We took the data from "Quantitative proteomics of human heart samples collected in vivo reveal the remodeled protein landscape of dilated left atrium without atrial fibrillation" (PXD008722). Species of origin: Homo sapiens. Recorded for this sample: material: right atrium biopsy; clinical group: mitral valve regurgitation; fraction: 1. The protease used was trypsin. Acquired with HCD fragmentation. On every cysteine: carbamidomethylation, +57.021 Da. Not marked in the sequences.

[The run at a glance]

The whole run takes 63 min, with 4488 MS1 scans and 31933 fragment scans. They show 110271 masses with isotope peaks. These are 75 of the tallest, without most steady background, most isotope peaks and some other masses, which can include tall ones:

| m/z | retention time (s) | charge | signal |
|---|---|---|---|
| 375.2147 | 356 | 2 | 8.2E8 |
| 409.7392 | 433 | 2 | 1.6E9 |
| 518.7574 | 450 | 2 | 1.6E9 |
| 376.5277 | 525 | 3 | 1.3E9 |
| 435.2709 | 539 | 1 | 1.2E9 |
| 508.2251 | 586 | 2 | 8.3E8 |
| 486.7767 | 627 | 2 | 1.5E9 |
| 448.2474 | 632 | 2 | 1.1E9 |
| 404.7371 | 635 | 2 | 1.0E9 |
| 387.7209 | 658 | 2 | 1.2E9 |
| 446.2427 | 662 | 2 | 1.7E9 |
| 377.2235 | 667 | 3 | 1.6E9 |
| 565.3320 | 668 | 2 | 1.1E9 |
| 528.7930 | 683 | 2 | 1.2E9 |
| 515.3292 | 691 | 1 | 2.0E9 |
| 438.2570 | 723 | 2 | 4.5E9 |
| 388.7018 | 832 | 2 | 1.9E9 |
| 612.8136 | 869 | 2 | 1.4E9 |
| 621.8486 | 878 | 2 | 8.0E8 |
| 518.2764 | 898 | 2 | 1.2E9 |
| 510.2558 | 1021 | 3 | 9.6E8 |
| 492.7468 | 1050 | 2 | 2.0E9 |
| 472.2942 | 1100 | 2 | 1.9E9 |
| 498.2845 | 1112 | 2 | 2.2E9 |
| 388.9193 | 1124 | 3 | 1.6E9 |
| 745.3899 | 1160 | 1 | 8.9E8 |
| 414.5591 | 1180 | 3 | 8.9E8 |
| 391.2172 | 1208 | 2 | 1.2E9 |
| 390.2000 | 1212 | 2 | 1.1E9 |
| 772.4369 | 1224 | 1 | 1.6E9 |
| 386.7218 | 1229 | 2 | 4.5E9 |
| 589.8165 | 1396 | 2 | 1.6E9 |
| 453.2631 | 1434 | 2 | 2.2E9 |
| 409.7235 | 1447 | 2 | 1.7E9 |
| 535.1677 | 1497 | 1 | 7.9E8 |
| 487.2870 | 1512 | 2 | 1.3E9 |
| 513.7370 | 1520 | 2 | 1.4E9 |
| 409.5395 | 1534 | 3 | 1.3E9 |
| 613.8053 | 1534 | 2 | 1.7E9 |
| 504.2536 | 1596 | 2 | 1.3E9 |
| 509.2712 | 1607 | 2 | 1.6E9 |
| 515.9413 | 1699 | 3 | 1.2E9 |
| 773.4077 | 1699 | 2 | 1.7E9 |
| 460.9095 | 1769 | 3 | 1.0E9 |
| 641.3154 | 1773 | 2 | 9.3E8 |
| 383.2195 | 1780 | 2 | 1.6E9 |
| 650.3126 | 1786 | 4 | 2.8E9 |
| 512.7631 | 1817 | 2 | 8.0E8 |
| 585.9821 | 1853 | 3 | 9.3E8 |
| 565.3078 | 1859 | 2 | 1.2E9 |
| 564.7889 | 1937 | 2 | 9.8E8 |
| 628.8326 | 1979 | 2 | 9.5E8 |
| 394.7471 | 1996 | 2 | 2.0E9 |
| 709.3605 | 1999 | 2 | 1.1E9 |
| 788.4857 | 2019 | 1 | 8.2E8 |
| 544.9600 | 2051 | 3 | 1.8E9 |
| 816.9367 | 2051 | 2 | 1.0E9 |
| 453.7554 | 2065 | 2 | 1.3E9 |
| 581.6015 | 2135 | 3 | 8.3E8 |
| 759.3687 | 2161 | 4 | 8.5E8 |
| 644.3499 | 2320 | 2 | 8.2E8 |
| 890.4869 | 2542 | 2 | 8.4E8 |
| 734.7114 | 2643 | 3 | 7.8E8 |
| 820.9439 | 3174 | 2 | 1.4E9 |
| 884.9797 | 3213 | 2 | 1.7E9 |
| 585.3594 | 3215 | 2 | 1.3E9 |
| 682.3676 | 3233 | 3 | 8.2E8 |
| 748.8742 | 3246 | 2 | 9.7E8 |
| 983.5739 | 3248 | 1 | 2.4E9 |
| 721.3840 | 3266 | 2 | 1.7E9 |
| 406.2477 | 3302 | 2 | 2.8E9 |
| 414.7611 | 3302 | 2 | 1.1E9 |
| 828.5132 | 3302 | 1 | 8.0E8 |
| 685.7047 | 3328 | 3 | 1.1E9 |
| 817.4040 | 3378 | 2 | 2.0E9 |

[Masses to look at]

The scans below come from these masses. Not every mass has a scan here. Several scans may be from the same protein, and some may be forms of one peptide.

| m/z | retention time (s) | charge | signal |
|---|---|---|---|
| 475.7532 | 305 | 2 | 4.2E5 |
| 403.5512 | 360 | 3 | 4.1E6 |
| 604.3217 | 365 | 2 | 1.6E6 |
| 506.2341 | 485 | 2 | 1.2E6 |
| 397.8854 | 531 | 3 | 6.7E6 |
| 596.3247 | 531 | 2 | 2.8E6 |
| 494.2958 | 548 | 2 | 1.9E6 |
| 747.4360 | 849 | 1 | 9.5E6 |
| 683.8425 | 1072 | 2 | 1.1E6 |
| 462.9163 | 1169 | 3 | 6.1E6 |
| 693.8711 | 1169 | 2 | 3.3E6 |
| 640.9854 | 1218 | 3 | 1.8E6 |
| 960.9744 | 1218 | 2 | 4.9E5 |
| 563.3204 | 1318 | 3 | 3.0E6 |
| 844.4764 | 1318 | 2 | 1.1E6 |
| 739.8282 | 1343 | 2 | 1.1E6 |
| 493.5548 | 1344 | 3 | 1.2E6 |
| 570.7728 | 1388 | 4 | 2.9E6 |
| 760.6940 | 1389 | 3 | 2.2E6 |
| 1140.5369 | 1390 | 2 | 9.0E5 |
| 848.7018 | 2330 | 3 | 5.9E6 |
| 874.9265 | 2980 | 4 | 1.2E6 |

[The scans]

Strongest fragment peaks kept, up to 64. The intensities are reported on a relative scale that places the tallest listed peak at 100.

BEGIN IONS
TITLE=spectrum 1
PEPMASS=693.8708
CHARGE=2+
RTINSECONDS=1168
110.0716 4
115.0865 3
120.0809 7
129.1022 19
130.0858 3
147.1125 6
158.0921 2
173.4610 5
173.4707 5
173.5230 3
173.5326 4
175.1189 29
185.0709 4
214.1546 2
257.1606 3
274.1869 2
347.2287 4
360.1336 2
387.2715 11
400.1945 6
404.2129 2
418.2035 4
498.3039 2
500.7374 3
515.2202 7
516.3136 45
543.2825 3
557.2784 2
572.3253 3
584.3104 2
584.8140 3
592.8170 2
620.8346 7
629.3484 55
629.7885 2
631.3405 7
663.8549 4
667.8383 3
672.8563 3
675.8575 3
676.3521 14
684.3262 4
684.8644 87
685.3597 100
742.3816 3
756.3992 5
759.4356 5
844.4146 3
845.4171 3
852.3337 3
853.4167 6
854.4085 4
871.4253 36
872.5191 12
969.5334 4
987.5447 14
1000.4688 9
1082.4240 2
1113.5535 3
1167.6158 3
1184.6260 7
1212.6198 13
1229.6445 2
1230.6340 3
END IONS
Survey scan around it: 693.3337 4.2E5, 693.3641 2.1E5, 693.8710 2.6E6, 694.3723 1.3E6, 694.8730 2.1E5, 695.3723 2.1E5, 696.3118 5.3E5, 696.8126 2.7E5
Peak labels:
y_1 +R	175.12
y_2 +V	274.19
y_3 +I	387.27
y_4 +E	516.31
y_5 +D	631.34
y_6 +K	759.44
y_7 +L	872.52
y_8 +D	987.54
y_9++ +R	572.33
y_10++ +N	629.35
b_3 +ENR	400.19
b_4 +D	515.22
b_6 +LK	756.40
b_7 +D	871.43
b_8 +E	1000.47
b_8++	500.74
b_9 +I	1113.55
b_9++	557.28
b_10 +V	1212.62
y_1-NH3	158.09
y_2-NH3	257.16
y_4-H2O	498.30
y_8-H2O	969.53
y_10-NH3++	620.83
b_7-H2O	853.42
a_10	1184.63
precursor-H2O++	684.86
precursor-NH3++	685.36
Match: ENRDLKDEIVR
Assignment confidence: 99%
Alternative assignments: none
Source protein: Desmoplakin (DSP, P15924)

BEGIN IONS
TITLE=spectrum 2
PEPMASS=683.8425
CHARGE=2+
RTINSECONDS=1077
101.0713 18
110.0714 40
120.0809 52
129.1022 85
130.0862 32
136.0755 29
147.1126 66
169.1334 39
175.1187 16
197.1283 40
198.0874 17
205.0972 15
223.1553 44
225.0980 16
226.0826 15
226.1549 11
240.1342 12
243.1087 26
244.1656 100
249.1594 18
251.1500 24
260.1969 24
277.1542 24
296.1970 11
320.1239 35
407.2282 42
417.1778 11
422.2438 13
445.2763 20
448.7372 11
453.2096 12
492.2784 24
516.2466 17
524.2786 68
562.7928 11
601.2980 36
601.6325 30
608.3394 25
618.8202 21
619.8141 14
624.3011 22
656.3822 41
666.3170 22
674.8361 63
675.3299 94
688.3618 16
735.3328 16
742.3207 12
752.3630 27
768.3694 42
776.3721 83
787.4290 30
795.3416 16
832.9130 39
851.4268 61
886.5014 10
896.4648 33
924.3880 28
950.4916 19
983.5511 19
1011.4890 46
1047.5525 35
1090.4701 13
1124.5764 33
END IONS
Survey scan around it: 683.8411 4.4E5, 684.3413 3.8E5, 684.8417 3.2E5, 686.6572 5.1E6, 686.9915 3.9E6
Peak labels:
y_1 +K	147.11
y_2 +I	260.20
y_4 +GQ	445.28
y_5 +Y	608.34
y_6 +C	768.37
y_7 +K	896.46
y_7++	448.74
y_8 +D	1011.49
y_9 +L	1124.58
y_9++	562.79
y_10++ +N	619.81
b_2 +QN	243.11
y_1-H2O	129.10
y_1-NH3	130.09
b_2-H2O	225.10
b_2-NH3	226.08
b_4-H2O	453.21
b_6-NH3	742.32
b_9-NH3	1090.47
a_1	101.07
precursor-H2O++	674.84
precursor-NH3++	675.33
immonium Y	136.08
Match: QNLDKCYGQIK
Assignment confidence: 99%
Alternative assignments: none
Source protein: Desmoplakin (DSP, P15924)

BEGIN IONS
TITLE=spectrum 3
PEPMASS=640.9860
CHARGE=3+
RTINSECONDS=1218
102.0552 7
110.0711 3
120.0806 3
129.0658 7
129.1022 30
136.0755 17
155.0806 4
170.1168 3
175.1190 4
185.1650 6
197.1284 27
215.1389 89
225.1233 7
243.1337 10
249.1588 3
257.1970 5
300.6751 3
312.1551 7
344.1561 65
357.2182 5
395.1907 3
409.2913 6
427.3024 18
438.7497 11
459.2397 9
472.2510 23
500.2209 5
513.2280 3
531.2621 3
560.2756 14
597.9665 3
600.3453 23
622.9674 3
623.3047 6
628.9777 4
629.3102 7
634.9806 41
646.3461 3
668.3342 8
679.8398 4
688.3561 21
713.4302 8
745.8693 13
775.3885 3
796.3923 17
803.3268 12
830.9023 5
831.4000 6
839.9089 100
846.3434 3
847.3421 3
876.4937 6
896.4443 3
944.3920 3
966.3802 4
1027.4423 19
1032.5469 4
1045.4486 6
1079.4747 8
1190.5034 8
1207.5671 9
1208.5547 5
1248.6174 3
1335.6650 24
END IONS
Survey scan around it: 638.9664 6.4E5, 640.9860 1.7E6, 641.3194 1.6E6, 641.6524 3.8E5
Peak labels:
y_5	344.16
y_6 +K	472.25
y_7 +K	600.35
y_7++	300.68
y_8 +L	713.43
y_8++	357.22
y_9 +Y	876.49
y_9++	438.75
y_15++	688.36
y_16++ +D	745.87
y_17++ +T	796.39
y_17+++	531.26
y_18++ +S	839.91
y_18+++	560.28
y_19++ +I	896.44
y_19+++	597.97
b_2 +EI	243.13
b_11	1045.45
y_15-NH3++	679.84
y_18-H2O++	830.90
y_18-NH3++	831.40
b_2-H2O	225.12
b_3-H2O	312.16
b_11-H2O	1027.44
b_12-H2O	1190.50
a_1	102.06
a_2	215.14
precursor-H2O+++	634.98
PG internal	155.08
KK internal	257.20
immonium Y	136.08
Match: EISTDGRGGGDYLKKPGGGG
Assignment confidence: 99%
Alternative assignments: none
Source protein: 1-acyl-sn-glycerol-3-phosphate acyltransferase alpha (AGPAT1, Q99943)

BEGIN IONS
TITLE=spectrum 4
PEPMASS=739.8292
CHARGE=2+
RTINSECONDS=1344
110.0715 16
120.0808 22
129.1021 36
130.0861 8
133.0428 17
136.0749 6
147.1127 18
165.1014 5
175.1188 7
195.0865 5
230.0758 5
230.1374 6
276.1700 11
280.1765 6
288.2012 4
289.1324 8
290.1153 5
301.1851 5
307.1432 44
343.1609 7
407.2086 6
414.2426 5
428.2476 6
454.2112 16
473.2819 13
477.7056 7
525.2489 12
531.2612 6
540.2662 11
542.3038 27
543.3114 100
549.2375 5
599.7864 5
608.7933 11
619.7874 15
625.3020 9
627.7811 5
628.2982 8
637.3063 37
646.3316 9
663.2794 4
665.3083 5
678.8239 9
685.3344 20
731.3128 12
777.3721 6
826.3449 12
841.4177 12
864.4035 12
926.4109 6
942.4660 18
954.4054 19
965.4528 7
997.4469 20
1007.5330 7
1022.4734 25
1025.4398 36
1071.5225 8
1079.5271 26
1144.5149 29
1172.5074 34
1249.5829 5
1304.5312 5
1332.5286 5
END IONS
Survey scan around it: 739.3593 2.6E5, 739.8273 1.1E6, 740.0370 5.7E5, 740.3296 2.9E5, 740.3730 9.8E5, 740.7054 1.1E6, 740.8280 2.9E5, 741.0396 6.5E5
Peak labels:
y_1 +K	147.11
y_2 +C	307.14
y_3 +F	454.21
y_4 +A	525.25
b_4	549.24
b_5 +N	663.28
b_6 +Y	826.34
b_7 +Q	954.41
b_7++	477.71
b_8 +A	1025.44
b_9 +F	1172.51
b_10 +C	1332.53
y_1-H2O	129.10
y_1-NH3	130.09
y_2-H2O	289.13
y_2-NH3	290.12
a_7	926.41
a_8	997.45
a_9	1144.51
precursor-NH3++	731.31
immonium F	120.08
immonium C(cam)	133.04
immonium Y	136.07
Match: NYRDNYQAFCK
Assignment confidence: 99%
Alternative assignments: none
Source protein: Desmoplakin (DSP, P15924)

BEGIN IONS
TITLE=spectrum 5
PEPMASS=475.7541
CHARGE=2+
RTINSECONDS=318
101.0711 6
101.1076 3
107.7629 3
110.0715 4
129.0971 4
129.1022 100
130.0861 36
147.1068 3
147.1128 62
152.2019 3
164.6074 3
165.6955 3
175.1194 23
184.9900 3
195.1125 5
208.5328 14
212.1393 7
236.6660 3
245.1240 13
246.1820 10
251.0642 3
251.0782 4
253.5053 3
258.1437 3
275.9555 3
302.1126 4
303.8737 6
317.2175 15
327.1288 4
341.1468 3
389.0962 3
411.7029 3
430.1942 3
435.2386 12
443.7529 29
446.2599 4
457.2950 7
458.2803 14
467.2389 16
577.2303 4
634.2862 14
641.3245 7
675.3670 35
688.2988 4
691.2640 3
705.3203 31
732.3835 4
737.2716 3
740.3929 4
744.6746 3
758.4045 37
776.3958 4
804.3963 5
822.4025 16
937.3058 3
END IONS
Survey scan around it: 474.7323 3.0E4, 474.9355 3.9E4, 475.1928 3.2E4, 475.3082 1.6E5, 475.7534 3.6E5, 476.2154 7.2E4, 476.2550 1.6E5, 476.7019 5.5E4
Peak labels:
y_1 +K	147.11
y_2 +V	246.18
y_3 +A	317.22
y_4 +E	446.26
y_7 +SAA	675.37
y_8 +M(+15.99)	822.40
y_8++	411.70
b_6	634.29
b_7 +A	705.32
b_8 +V	804.40
y_1-H2O	129.10
y_1-NH3	130.09
y_8-CH4SO	758.40
b_2-CH4SO	212.14
b_7-CH4SO	641.32
b_7-NH3	688.30
b_8-CH4SO	740.39
a_1	101.11
a_8	776.40
precursor-CH4SO++	443.75
precursor-NH3++	467.24
Match: KM(+15.99)SAAEAVK
Assignment confidence: 99%
Alternative assignments: none
Source protein: Desmoplakin (DSP, P15924)

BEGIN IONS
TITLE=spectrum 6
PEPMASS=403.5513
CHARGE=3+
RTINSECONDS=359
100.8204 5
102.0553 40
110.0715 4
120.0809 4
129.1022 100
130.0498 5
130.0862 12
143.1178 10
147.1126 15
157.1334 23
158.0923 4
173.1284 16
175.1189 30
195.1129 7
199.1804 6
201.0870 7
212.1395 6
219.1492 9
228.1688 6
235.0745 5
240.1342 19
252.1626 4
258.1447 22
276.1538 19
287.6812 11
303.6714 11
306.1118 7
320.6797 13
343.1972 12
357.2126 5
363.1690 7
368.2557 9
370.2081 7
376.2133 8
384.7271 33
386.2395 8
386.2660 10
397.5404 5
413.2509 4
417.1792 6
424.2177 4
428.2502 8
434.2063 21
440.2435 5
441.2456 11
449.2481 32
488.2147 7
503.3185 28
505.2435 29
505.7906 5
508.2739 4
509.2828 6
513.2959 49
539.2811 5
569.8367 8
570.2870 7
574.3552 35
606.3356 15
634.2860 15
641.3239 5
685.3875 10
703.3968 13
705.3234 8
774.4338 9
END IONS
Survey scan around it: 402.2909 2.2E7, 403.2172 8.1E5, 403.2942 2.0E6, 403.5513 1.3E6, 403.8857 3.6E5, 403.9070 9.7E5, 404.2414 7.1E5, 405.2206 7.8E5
Peak labels:
y_1 +K	147.11
y_2 +E	276.15
y_4 +VK	503.32
y_4++	252.16
y_5 +A	574.36
y_5++	287.68
y_6 +E	703.40
y_7 +A	774.43
b_3 +KM(+15.99)S	363.17
b_4 +A	434.21
b_5 +A	505.24
b_6 +E	634.29
b_7 +A	705.32
y_1-H2O	129.10
y_1-NH3	130.09
y_2-H2O	258.14
y_3-H2O	386.24
y_6-H2O	685.39
y_6-H2O++	343.20
b_2-CH4SO	212.14
b_4-CH4SO	370.21
b_4-NH3	417.18
b_5-CH4SO	441.25
b_5-NH3	488.21
b_6-CH4SO	570.29
b_7-CH4SO	641.32
precursor-NH3+++	397.54
M(+15.99)SA internal	306.11
VKE internal	357.21
EAVK internal	428.25
immonium E	102.06
Match: KM(+15.99)SAAEAVKEK as its M+1 isotope
Assignment confidence: 99%
Alternative assignments: none
Source protein: Desmoplakin (DSP, P15924)

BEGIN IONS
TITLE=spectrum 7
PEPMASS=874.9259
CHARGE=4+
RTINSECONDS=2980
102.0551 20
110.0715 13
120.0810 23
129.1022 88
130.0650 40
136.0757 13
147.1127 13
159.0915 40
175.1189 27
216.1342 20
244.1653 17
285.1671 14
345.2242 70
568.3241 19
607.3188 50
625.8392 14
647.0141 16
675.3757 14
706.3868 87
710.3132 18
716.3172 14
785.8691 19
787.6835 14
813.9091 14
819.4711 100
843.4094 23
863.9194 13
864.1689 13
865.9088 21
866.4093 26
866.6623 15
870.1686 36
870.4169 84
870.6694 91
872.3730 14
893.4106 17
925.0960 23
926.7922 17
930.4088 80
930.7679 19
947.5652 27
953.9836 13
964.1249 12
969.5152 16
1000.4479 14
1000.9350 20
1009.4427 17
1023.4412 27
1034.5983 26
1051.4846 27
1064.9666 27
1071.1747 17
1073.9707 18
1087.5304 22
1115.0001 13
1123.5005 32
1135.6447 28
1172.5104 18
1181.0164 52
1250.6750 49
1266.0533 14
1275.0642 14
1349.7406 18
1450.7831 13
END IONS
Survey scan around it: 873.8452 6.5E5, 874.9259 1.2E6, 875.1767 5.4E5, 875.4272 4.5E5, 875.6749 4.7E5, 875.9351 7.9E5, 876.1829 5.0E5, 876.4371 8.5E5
Peak labels:
y_1 +R	175.12
y_3 +GL	345.22
y_5 +FD	607.32
y_6 +V	706.39
y_7 +L	819.47
y_8 +K	947.57
y_9 +S	1034.60
y_10 +T	1135.64
y_10++	568.32
y_11 +D	1250.68
y_11++	625.84
y_12 +V	1349.74
y_12++	675.38
y_13 +T	1450.78
y_27+++	1071.17
b_2 +QR	285.17
b_13++	785.87
b_15++ +CE	930.41
b_16++ +W	1023.44
b_17++ +T	1073.97
b_17+++	716.32
b_18++ +V	1123.50
b_19++ +D	1181.02
b_19+++	787.68
b_21++ +TS	1275.06
b_23+++ +KL	930.77
b_17-H2O++	1064.97
b_18-NH3++	1115.00
b_19-NH3++	1172.51
b_21-H2O++	1266.05
precursor-H2O++++	870.17
precursor-NH3++++	870.42
SK internal	216.13
immonium E	102.06
immonium H	110.07
immonium F	120.08
immonium Y	136.08
immonium W	159.09
precursor-NH3++++ isotope	870.67
Match: QRPYGSHRETQTECEWTVDTSKLVFDGLR as its M+1 isotope
Assignment confidence: 98%
Alternative assignments: none
Source protein: Desmoplakin (DSP, P15924)

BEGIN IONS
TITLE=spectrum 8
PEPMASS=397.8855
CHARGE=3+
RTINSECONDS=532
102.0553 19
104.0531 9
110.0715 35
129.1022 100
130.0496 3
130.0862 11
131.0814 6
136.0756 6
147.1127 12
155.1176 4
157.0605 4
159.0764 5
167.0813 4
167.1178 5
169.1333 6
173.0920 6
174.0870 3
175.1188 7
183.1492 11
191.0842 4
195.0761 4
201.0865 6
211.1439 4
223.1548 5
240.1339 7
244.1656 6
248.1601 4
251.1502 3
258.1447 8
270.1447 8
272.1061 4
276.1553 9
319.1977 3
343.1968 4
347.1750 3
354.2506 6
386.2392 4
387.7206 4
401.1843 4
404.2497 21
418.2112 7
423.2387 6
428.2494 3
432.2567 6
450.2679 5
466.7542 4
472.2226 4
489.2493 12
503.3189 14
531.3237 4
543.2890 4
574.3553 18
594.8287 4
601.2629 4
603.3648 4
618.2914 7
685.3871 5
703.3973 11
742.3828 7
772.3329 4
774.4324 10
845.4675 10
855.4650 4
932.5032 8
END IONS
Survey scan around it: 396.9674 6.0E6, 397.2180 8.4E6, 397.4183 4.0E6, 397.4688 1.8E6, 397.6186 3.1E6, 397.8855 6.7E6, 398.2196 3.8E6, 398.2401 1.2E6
Peak labels:
y_1 +K	147.11
y_2 +E	276.16
y_3 +K	404.25
y_4 +V	503.32
y_5 +A	574.36
y_6 +E	703.40
y_7 +A	774.43
y_7++	387.72
y_8 +A	845.47
y_8++	423.24
y_9 +S	932.50
y_9++	466.75
b_3 +KMS	347.18
b_4 +A	418.21
b_5 +A	489.25
b_6 +E	618.29
y_1-H2O	129.10
y_1-NH3	130.09
y_2-H2O	258.14
y_3-H2O	386.24
y_6-H2O	685.39
y_6-H2O++	343.20
b_4-NH3	401.18
b_5-NH3	472.22
b_6-NH3	601.26
EAVK internal	428.25
immonium E	102.06
immonium M	104.05
Match: KMSAAEAVKEK
Assignment confidence: 99%
Alternative assignments: none
Source protein: Desmoplakin (DSP, P15924)

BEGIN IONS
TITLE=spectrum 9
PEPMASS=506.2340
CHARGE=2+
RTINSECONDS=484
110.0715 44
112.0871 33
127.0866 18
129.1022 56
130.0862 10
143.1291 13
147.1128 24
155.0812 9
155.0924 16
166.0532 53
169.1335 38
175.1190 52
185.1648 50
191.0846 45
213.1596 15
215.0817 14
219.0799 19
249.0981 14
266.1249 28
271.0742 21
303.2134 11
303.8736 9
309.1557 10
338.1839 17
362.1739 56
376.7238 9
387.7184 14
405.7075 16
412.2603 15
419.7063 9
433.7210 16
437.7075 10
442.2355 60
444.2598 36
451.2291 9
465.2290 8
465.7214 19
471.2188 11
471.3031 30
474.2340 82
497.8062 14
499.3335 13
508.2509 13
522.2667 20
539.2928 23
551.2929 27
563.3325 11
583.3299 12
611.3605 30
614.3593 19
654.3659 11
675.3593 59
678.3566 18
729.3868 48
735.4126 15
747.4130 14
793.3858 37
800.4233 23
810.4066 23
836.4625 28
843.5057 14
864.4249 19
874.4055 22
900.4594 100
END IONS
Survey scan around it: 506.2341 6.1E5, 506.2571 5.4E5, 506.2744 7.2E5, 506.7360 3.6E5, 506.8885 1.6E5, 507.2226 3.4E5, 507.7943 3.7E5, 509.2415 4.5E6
Peak labels:
y_1 +R	175.12
y_2 +K	303.21
y_4 +M(+15.99)L	563.33
y_5 +D	678.36
y_6 +D	793.39
y_7 +A	864.42
b_2 +M(+15.99)A	219.08
y_4-CH4SO	499.33
y_5-CH4SO	614.36
y_6-CH4SO	729.39
y_7-CH4SO	800.42
b_2-CH4SO	155.08
a_2	191.08
precursor-CH4SO++	474.23
immonium R-NH3	112.09
Match: M(+15.99)ADDM(+15.99)LKR
Assignment confidence: 90%
Alternative assignments: none
Source protein: 2-amino-3-ketobutyrate coenzyme A ligase, mitochondrial (GCAT, O75600)

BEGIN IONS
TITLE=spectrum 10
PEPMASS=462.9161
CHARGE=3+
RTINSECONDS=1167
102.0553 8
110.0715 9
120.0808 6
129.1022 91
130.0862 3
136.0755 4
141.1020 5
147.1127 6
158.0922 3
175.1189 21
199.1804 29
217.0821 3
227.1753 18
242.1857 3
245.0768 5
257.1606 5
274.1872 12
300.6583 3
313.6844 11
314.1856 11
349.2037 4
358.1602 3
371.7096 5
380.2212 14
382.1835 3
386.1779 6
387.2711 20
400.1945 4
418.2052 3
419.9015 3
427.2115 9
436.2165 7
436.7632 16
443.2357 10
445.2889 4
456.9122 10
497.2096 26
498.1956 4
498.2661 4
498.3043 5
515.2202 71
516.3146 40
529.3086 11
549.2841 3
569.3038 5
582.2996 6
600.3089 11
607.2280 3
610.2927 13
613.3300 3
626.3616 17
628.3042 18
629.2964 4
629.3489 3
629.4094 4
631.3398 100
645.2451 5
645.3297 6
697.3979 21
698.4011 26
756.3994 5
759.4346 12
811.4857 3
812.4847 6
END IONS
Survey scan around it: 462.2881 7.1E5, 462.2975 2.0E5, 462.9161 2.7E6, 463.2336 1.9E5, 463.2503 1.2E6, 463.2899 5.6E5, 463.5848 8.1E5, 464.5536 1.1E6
Same neutral mass as scan 1, in a different charge state and at about the same time. Recurring here: scan 1's b_6, y_1, y_2, y_3, y_4, y_5, y_6 and y_10++.
Peak labels:
y_1 +R	175.12
y_2 +V	274.19
y_3 +I	387.27
y_4 +E	516.31
y_5 +D	631.34
y_6 +K	759.43
y_6++	380.22
y_7++ +L	436.76
y_10++ +NRD	629.35
y_10+++	419.90
b_3 +ENR	400.19
b_4 +D	515.22
b_5 +L	628.30
b_6 +K	756.40
b_7++ +D	436.22
y_1-NH3	158.09
y_2-NH3	257.16
y_4-H2O	498.30
y_5-H2O	613.33
y_6-NH3++	371.71
b_3-H2O	382.18
b_4-H2O	497.21
b_4-NH3	498.20
b_5-H2O	610.29
b_7-H2O++	427.21
a_1	102.06
a_5	600.31
precursor-H2O+++	456.91
DE-CO internal	217.08
LK internal	242.19
DE internal	245.08
DEI internal	358.16
NRD internal	386.18
Match: ENRDLKDEIVR
Assignment confidence: 99%
Alternative assignments: none
Source protein: Desmoplakin (DSP, P15924)

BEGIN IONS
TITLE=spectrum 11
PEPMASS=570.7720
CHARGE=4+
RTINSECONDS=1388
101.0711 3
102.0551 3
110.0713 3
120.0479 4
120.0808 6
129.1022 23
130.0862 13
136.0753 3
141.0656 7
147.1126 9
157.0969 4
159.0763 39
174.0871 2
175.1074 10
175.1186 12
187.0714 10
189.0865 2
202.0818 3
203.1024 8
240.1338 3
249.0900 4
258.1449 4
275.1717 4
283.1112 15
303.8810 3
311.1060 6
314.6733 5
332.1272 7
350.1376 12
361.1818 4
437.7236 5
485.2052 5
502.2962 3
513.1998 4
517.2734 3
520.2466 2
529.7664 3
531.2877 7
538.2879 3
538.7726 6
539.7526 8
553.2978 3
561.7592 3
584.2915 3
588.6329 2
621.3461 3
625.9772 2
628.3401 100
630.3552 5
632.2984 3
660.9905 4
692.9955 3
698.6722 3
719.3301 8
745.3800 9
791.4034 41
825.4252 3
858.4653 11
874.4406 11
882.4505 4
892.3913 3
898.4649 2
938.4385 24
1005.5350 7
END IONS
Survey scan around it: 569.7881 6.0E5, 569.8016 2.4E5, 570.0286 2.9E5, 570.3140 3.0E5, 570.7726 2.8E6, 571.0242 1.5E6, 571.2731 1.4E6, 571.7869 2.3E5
Peak labels:
y_1 +K	147.11
y_2 +Q	275.17
y_4 +NL	502.30
y_5 +Q	630.36
y_6 +D	745.38
y_7 +L	858.47
y_8 +F	1005.54
y_13++	825.43
y_14++ +N	882.45
y_14+++	588.63
y_17+++ +NSE	698.67
b_2 +DA	187.07
y_1-H2O	129.10
y_1-NH3	130.09
y_2-NH3	258.14
a_2	159.08
immonium Q	101.07
immonium E	102.06
immonium F	120.08
Match: DANSENCNKNKFLDQNLQK
Assignment confidence: 99%
Alternative assignments: none
Source protein: Desmoplakin (DSP, P15924)

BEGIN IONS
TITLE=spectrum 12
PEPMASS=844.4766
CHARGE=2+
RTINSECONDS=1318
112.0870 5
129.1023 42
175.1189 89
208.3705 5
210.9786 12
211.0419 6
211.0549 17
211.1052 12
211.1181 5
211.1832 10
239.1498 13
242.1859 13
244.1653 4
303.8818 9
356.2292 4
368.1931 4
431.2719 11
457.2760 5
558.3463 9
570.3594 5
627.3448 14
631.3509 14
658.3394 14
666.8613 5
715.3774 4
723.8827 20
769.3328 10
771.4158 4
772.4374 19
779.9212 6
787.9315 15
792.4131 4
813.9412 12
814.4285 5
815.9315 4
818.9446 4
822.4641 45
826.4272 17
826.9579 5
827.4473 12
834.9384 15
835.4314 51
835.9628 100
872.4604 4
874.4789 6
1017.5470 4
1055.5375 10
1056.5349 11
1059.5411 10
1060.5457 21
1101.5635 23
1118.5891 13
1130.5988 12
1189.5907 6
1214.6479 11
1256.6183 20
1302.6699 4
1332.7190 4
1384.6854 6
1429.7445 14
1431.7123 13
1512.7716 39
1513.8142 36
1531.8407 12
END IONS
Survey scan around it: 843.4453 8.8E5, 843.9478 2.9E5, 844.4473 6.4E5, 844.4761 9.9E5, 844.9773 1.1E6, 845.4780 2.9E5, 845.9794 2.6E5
Peak labels:
y_1 +R	175.12
y_4 +NLR	558.35
y_8	1017.55
y_9 +T	1118.59
y_11 +TL	1332.72
y_11++	666.86
y_12++ +N	723.88
y_13++ +K	787.93
b_2 +LK	242.19
b_3 +N	356.23
b_4 +T	457.28
b_5 +L	570.36
b_10	1130.60
b_13 +NLR	1513.81
y_6-NH3	771.42
y_7-NH3	872.46
y_9-NH3	1101.56
y_10-NH3	1214.65
y_12-NH3	1429.74
y_12-NH3++	715.38
precursor-NH3++	835.96
immonium R-NH3	112.09
Match: LKNTLTQTTENLRR
Assignment confidence: 99%
Alternative assignments: none
Source protein: Desmoplakin (DSP, P15924)

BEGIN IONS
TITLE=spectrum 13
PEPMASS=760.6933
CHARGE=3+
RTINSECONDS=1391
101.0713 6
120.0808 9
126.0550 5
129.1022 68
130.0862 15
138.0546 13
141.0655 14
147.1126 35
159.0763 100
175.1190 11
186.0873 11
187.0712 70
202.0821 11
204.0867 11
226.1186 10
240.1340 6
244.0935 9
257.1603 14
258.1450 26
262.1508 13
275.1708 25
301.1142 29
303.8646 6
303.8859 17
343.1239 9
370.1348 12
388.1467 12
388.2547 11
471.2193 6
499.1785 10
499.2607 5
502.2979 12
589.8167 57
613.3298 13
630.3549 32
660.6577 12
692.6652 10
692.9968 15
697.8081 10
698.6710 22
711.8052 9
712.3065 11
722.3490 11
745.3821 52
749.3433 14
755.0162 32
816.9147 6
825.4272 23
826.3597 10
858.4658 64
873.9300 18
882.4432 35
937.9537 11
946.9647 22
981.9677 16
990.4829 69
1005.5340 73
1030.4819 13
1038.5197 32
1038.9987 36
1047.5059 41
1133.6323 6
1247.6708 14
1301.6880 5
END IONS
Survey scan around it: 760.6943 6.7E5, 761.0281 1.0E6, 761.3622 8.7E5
The same neutral mass as scan 11, in a different charge state and at about the same time. Shared peaks include that scan's y_4, y_5, y_6, y_7, y_8, y_13++, y_14++ and y_17+++.
Peak labels:
y_1 +K	147.11
y_2 +Q	275.17
y_3 +L	388.25
y_4 +N	502.30
y_5 +Q	630.35
y_6 +D	745.38
y_7 +L	858.47
y_8 +F	1005.53
y_9 +K	1133.63
y_10 +N	1247.67
y_13++ +CNK	825.43
y_14++ +N	882.44
y_15++ +E	946.96
y_16++ +S	990.48
y_16+++	660.66
y_17++ +N	1047.51
y_17+++	698.67
y_18+++ +A	722.35
b_2 +DA	187.07
b_3 +N	301.11
b_4 +S	388.15
b_12++	711.81
y_1-H2O	129.10
y_1-NH3	130.09
y_2-H2O	257.16
y_2-NH3	258.15
y_5-NH3	613.33
y_13-NH3++	816.91
y_14-NH3++	873.93
y_15-H2O++	937.95
y_16-NH3++	981.97
y_17-NH3++	1039.00
b_4-H2O	370.13
b_5-H2O	499.18
a_2	159.08
precursor-NH3+++	755.02
AN internal	186.09
NS internal	202.08
EN internal	244.09
LDQN internal	471.22
immonium Q	101.07
immonium F	120.08
b_12++ isotope	712.31
Match: DANSENCNKNKFLDQNLQK
Assignment confidence: 99%
Alternative assignments: none
Source protein: Desmoplakin (DSP, P15924)

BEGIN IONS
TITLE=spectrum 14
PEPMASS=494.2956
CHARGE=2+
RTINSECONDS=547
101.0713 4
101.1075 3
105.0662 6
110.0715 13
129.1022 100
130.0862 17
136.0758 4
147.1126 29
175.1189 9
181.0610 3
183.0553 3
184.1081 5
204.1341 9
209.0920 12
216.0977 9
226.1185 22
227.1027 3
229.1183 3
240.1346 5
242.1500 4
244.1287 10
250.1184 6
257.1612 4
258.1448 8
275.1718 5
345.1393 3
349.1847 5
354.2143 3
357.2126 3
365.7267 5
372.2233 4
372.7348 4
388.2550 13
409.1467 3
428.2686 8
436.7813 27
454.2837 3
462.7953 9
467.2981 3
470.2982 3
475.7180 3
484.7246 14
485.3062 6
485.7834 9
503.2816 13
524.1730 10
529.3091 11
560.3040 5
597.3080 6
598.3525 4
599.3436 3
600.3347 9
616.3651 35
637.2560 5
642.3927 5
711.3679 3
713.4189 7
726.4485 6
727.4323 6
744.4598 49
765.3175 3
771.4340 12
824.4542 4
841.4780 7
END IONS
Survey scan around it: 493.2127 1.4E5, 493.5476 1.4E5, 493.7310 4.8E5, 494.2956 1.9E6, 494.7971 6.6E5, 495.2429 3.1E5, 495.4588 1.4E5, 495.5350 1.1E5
Peak labels:
y_1 +K	147.11
y_2 +Q	275.17
y_3 +L	388.26
y_4 +D	503.28
y_5 +I	616.37
y_6 +K	744.46
y_6++	372.73
y_7++ +K	436.78
b_2 +DK	244.13
b_3 +K	372.22
b_4 +I	485.31
b_5 +D	600.33
b_6 +L	713.42
b_6++	357.21
b_7 +Q	841.48
y_1-H2O	129.10
y_1-NH3	130.09
y_2-H2O	257.16
y_2-NH3	258.14
y_5-H2O	598.35
y_5-NH3	599.34
y_6-H2O	726.45
y_6-NH3	727.43
y_7-NH3++	428.27
b_2-H2O	226.12
b_2-NH3	227.10
b_3-H2O	354.21
b_4-H2O	467.30
b_7-NH3	824.45
precursor-NH3++	485.78
ID internal	229.12
LQ internal	242.15
KIDL internal	470.30
immonium Q	101.07
immonium K	101.11
Match: DKKIDLQK
Assignment confidence: 99%
Alternative assignments: none
Source protein: Mitochondrial Rho GTPase 1 (RHOT1, Q8IXI2)

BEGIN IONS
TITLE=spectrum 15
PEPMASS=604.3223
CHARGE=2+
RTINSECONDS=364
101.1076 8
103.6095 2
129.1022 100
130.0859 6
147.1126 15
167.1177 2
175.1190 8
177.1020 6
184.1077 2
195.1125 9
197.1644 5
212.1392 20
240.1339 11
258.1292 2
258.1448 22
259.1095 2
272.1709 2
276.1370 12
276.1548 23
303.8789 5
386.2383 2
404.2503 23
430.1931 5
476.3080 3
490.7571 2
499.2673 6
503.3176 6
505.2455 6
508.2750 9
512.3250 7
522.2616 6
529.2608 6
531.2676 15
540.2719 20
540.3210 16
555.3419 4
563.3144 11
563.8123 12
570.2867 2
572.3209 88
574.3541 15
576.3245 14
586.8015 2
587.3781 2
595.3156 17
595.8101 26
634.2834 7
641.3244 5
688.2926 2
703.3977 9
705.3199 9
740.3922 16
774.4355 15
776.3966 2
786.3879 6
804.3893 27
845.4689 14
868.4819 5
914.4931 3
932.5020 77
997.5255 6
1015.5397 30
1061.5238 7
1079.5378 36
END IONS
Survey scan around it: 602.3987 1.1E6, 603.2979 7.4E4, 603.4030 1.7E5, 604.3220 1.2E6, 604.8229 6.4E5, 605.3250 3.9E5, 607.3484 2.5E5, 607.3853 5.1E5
Relative to scan 8, the neutral mass is about 16.00 Da heavier. Recurring here: that scan's y_1, y_2, y_3, y_4, y_5, y_6, y_7 and y_8. Moved by the same mass: that scan's b_5 to 505.25, b_6 to 634.28.
Peak labels:
y_1 +K	147.11
y_2 +E	276.15
y_3 +K	404.25
y_4 +V	503.32
y_5 +A	574.35
y_6 +E	703.40
y_7 +A	774.44
y_8 +A	845.47
y_10 +M(+15.99)S	1079.54
y_10++	540.27
b_2 +KM(+15.99)	276.14
b_5 +SAA	505.25
b_6 +E	634.28
b_7 +A	705.32
b_8 +V	804.39
b_10 +KE	1061.52
b_10++	531.27
y_1-H2O	129.10
y_1-NH3	130.09
y_2-H2O	258.14
y_3-H2O	386.24
y_10-CH4SO	1015.54
y_10-CH4SO++	508.28
b_2-CH4SO	212.14
b_2-H2O	258.13
b_2-NH3	259.11
b_6-CH4SO	570.29
b_7-CH4SO	641.32
b_7-NH3	688.29
b_8-CH4SO	740.39
b_9-CH4SO	868.48
b_10-CH4SO	997.53
b_10-H2O++	522.26
a_1	101.11
a_8	776.40
precursor-CH4SO++	572.32
precursor-H2O++	595.32
precursor-NH3++	595.81
Match: KM(+15.99)SAAEAVKEK
Assignment confidence: 99%
Alternative assignments: none
Source protein: Desmoplakin (DSP, P15924)

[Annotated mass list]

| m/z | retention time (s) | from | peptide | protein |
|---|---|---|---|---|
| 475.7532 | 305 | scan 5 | KM(+15.99)SAAEAVK | DSP |
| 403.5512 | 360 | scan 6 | KM(+15.99)SAAEAVKEK as its M+1 isotope | DSP |
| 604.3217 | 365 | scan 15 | KM(+15.99)SAAEAVKEK | DSP |
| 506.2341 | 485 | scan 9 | M(+15.99)ADDM(+15.99)LKR | GCAT |
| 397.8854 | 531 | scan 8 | KMSAAEAVKEK | DSP |
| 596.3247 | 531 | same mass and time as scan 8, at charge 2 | KMSAAEAVKEK | DSP |
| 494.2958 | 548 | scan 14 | DKKIDLQK | RHOT1 |
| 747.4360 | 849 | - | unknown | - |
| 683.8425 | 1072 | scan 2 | QNLDKCYGQIK | DSP |
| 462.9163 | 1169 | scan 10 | ENRDLKDEIVR | DSP |
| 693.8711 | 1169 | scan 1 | ENRDLKDEIVR | DSP |
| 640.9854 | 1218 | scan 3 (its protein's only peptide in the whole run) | EISTDGRGGGDYLKKPGGGG | AGPAT1 (rests on one peptide) |
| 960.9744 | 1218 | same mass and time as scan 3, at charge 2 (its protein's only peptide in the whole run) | EISTDGRGGGDYLKKPGGGG | AGPAT1 (rests on one peptide) |
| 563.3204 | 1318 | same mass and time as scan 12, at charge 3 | LKNTLTQTTENLRR | DSP |
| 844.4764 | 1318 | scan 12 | LKNTLTQTTENLRR | DSP |
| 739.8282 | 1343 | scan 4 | NYRDNYQAFCK | DSP |
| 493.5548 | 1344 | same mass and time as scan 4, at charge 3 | NYRDNYQAFCK | DSP |
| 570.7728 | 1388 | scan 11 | DANSENCNKNKFLDQNLQK | DSP |
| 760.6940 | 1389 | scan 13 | DANSENCNKNKFLDQNLQK | DSP |
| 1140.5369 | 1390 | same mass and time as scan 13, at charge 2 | DANSENCNKNKFLDQNLQK | DSP |
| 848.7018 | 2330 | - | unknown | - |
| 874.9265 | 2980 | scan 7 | QRPYGSHRETQTECEWTVDTSKLVFDGLR as its M+1 isotope | DSP |

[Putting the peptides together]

- Scans 1, 2, 4, 5, 6, 7, 8, 10, 11, 12, 13 and 15: 8 peptides of Desmoplakin (DSP, P15924). These scans cover residues 890-900, 1046-1064, 1095-1105, 1245-1255, 1412-1425, 1944-1972 and 2706-2716 of its 2871 residues.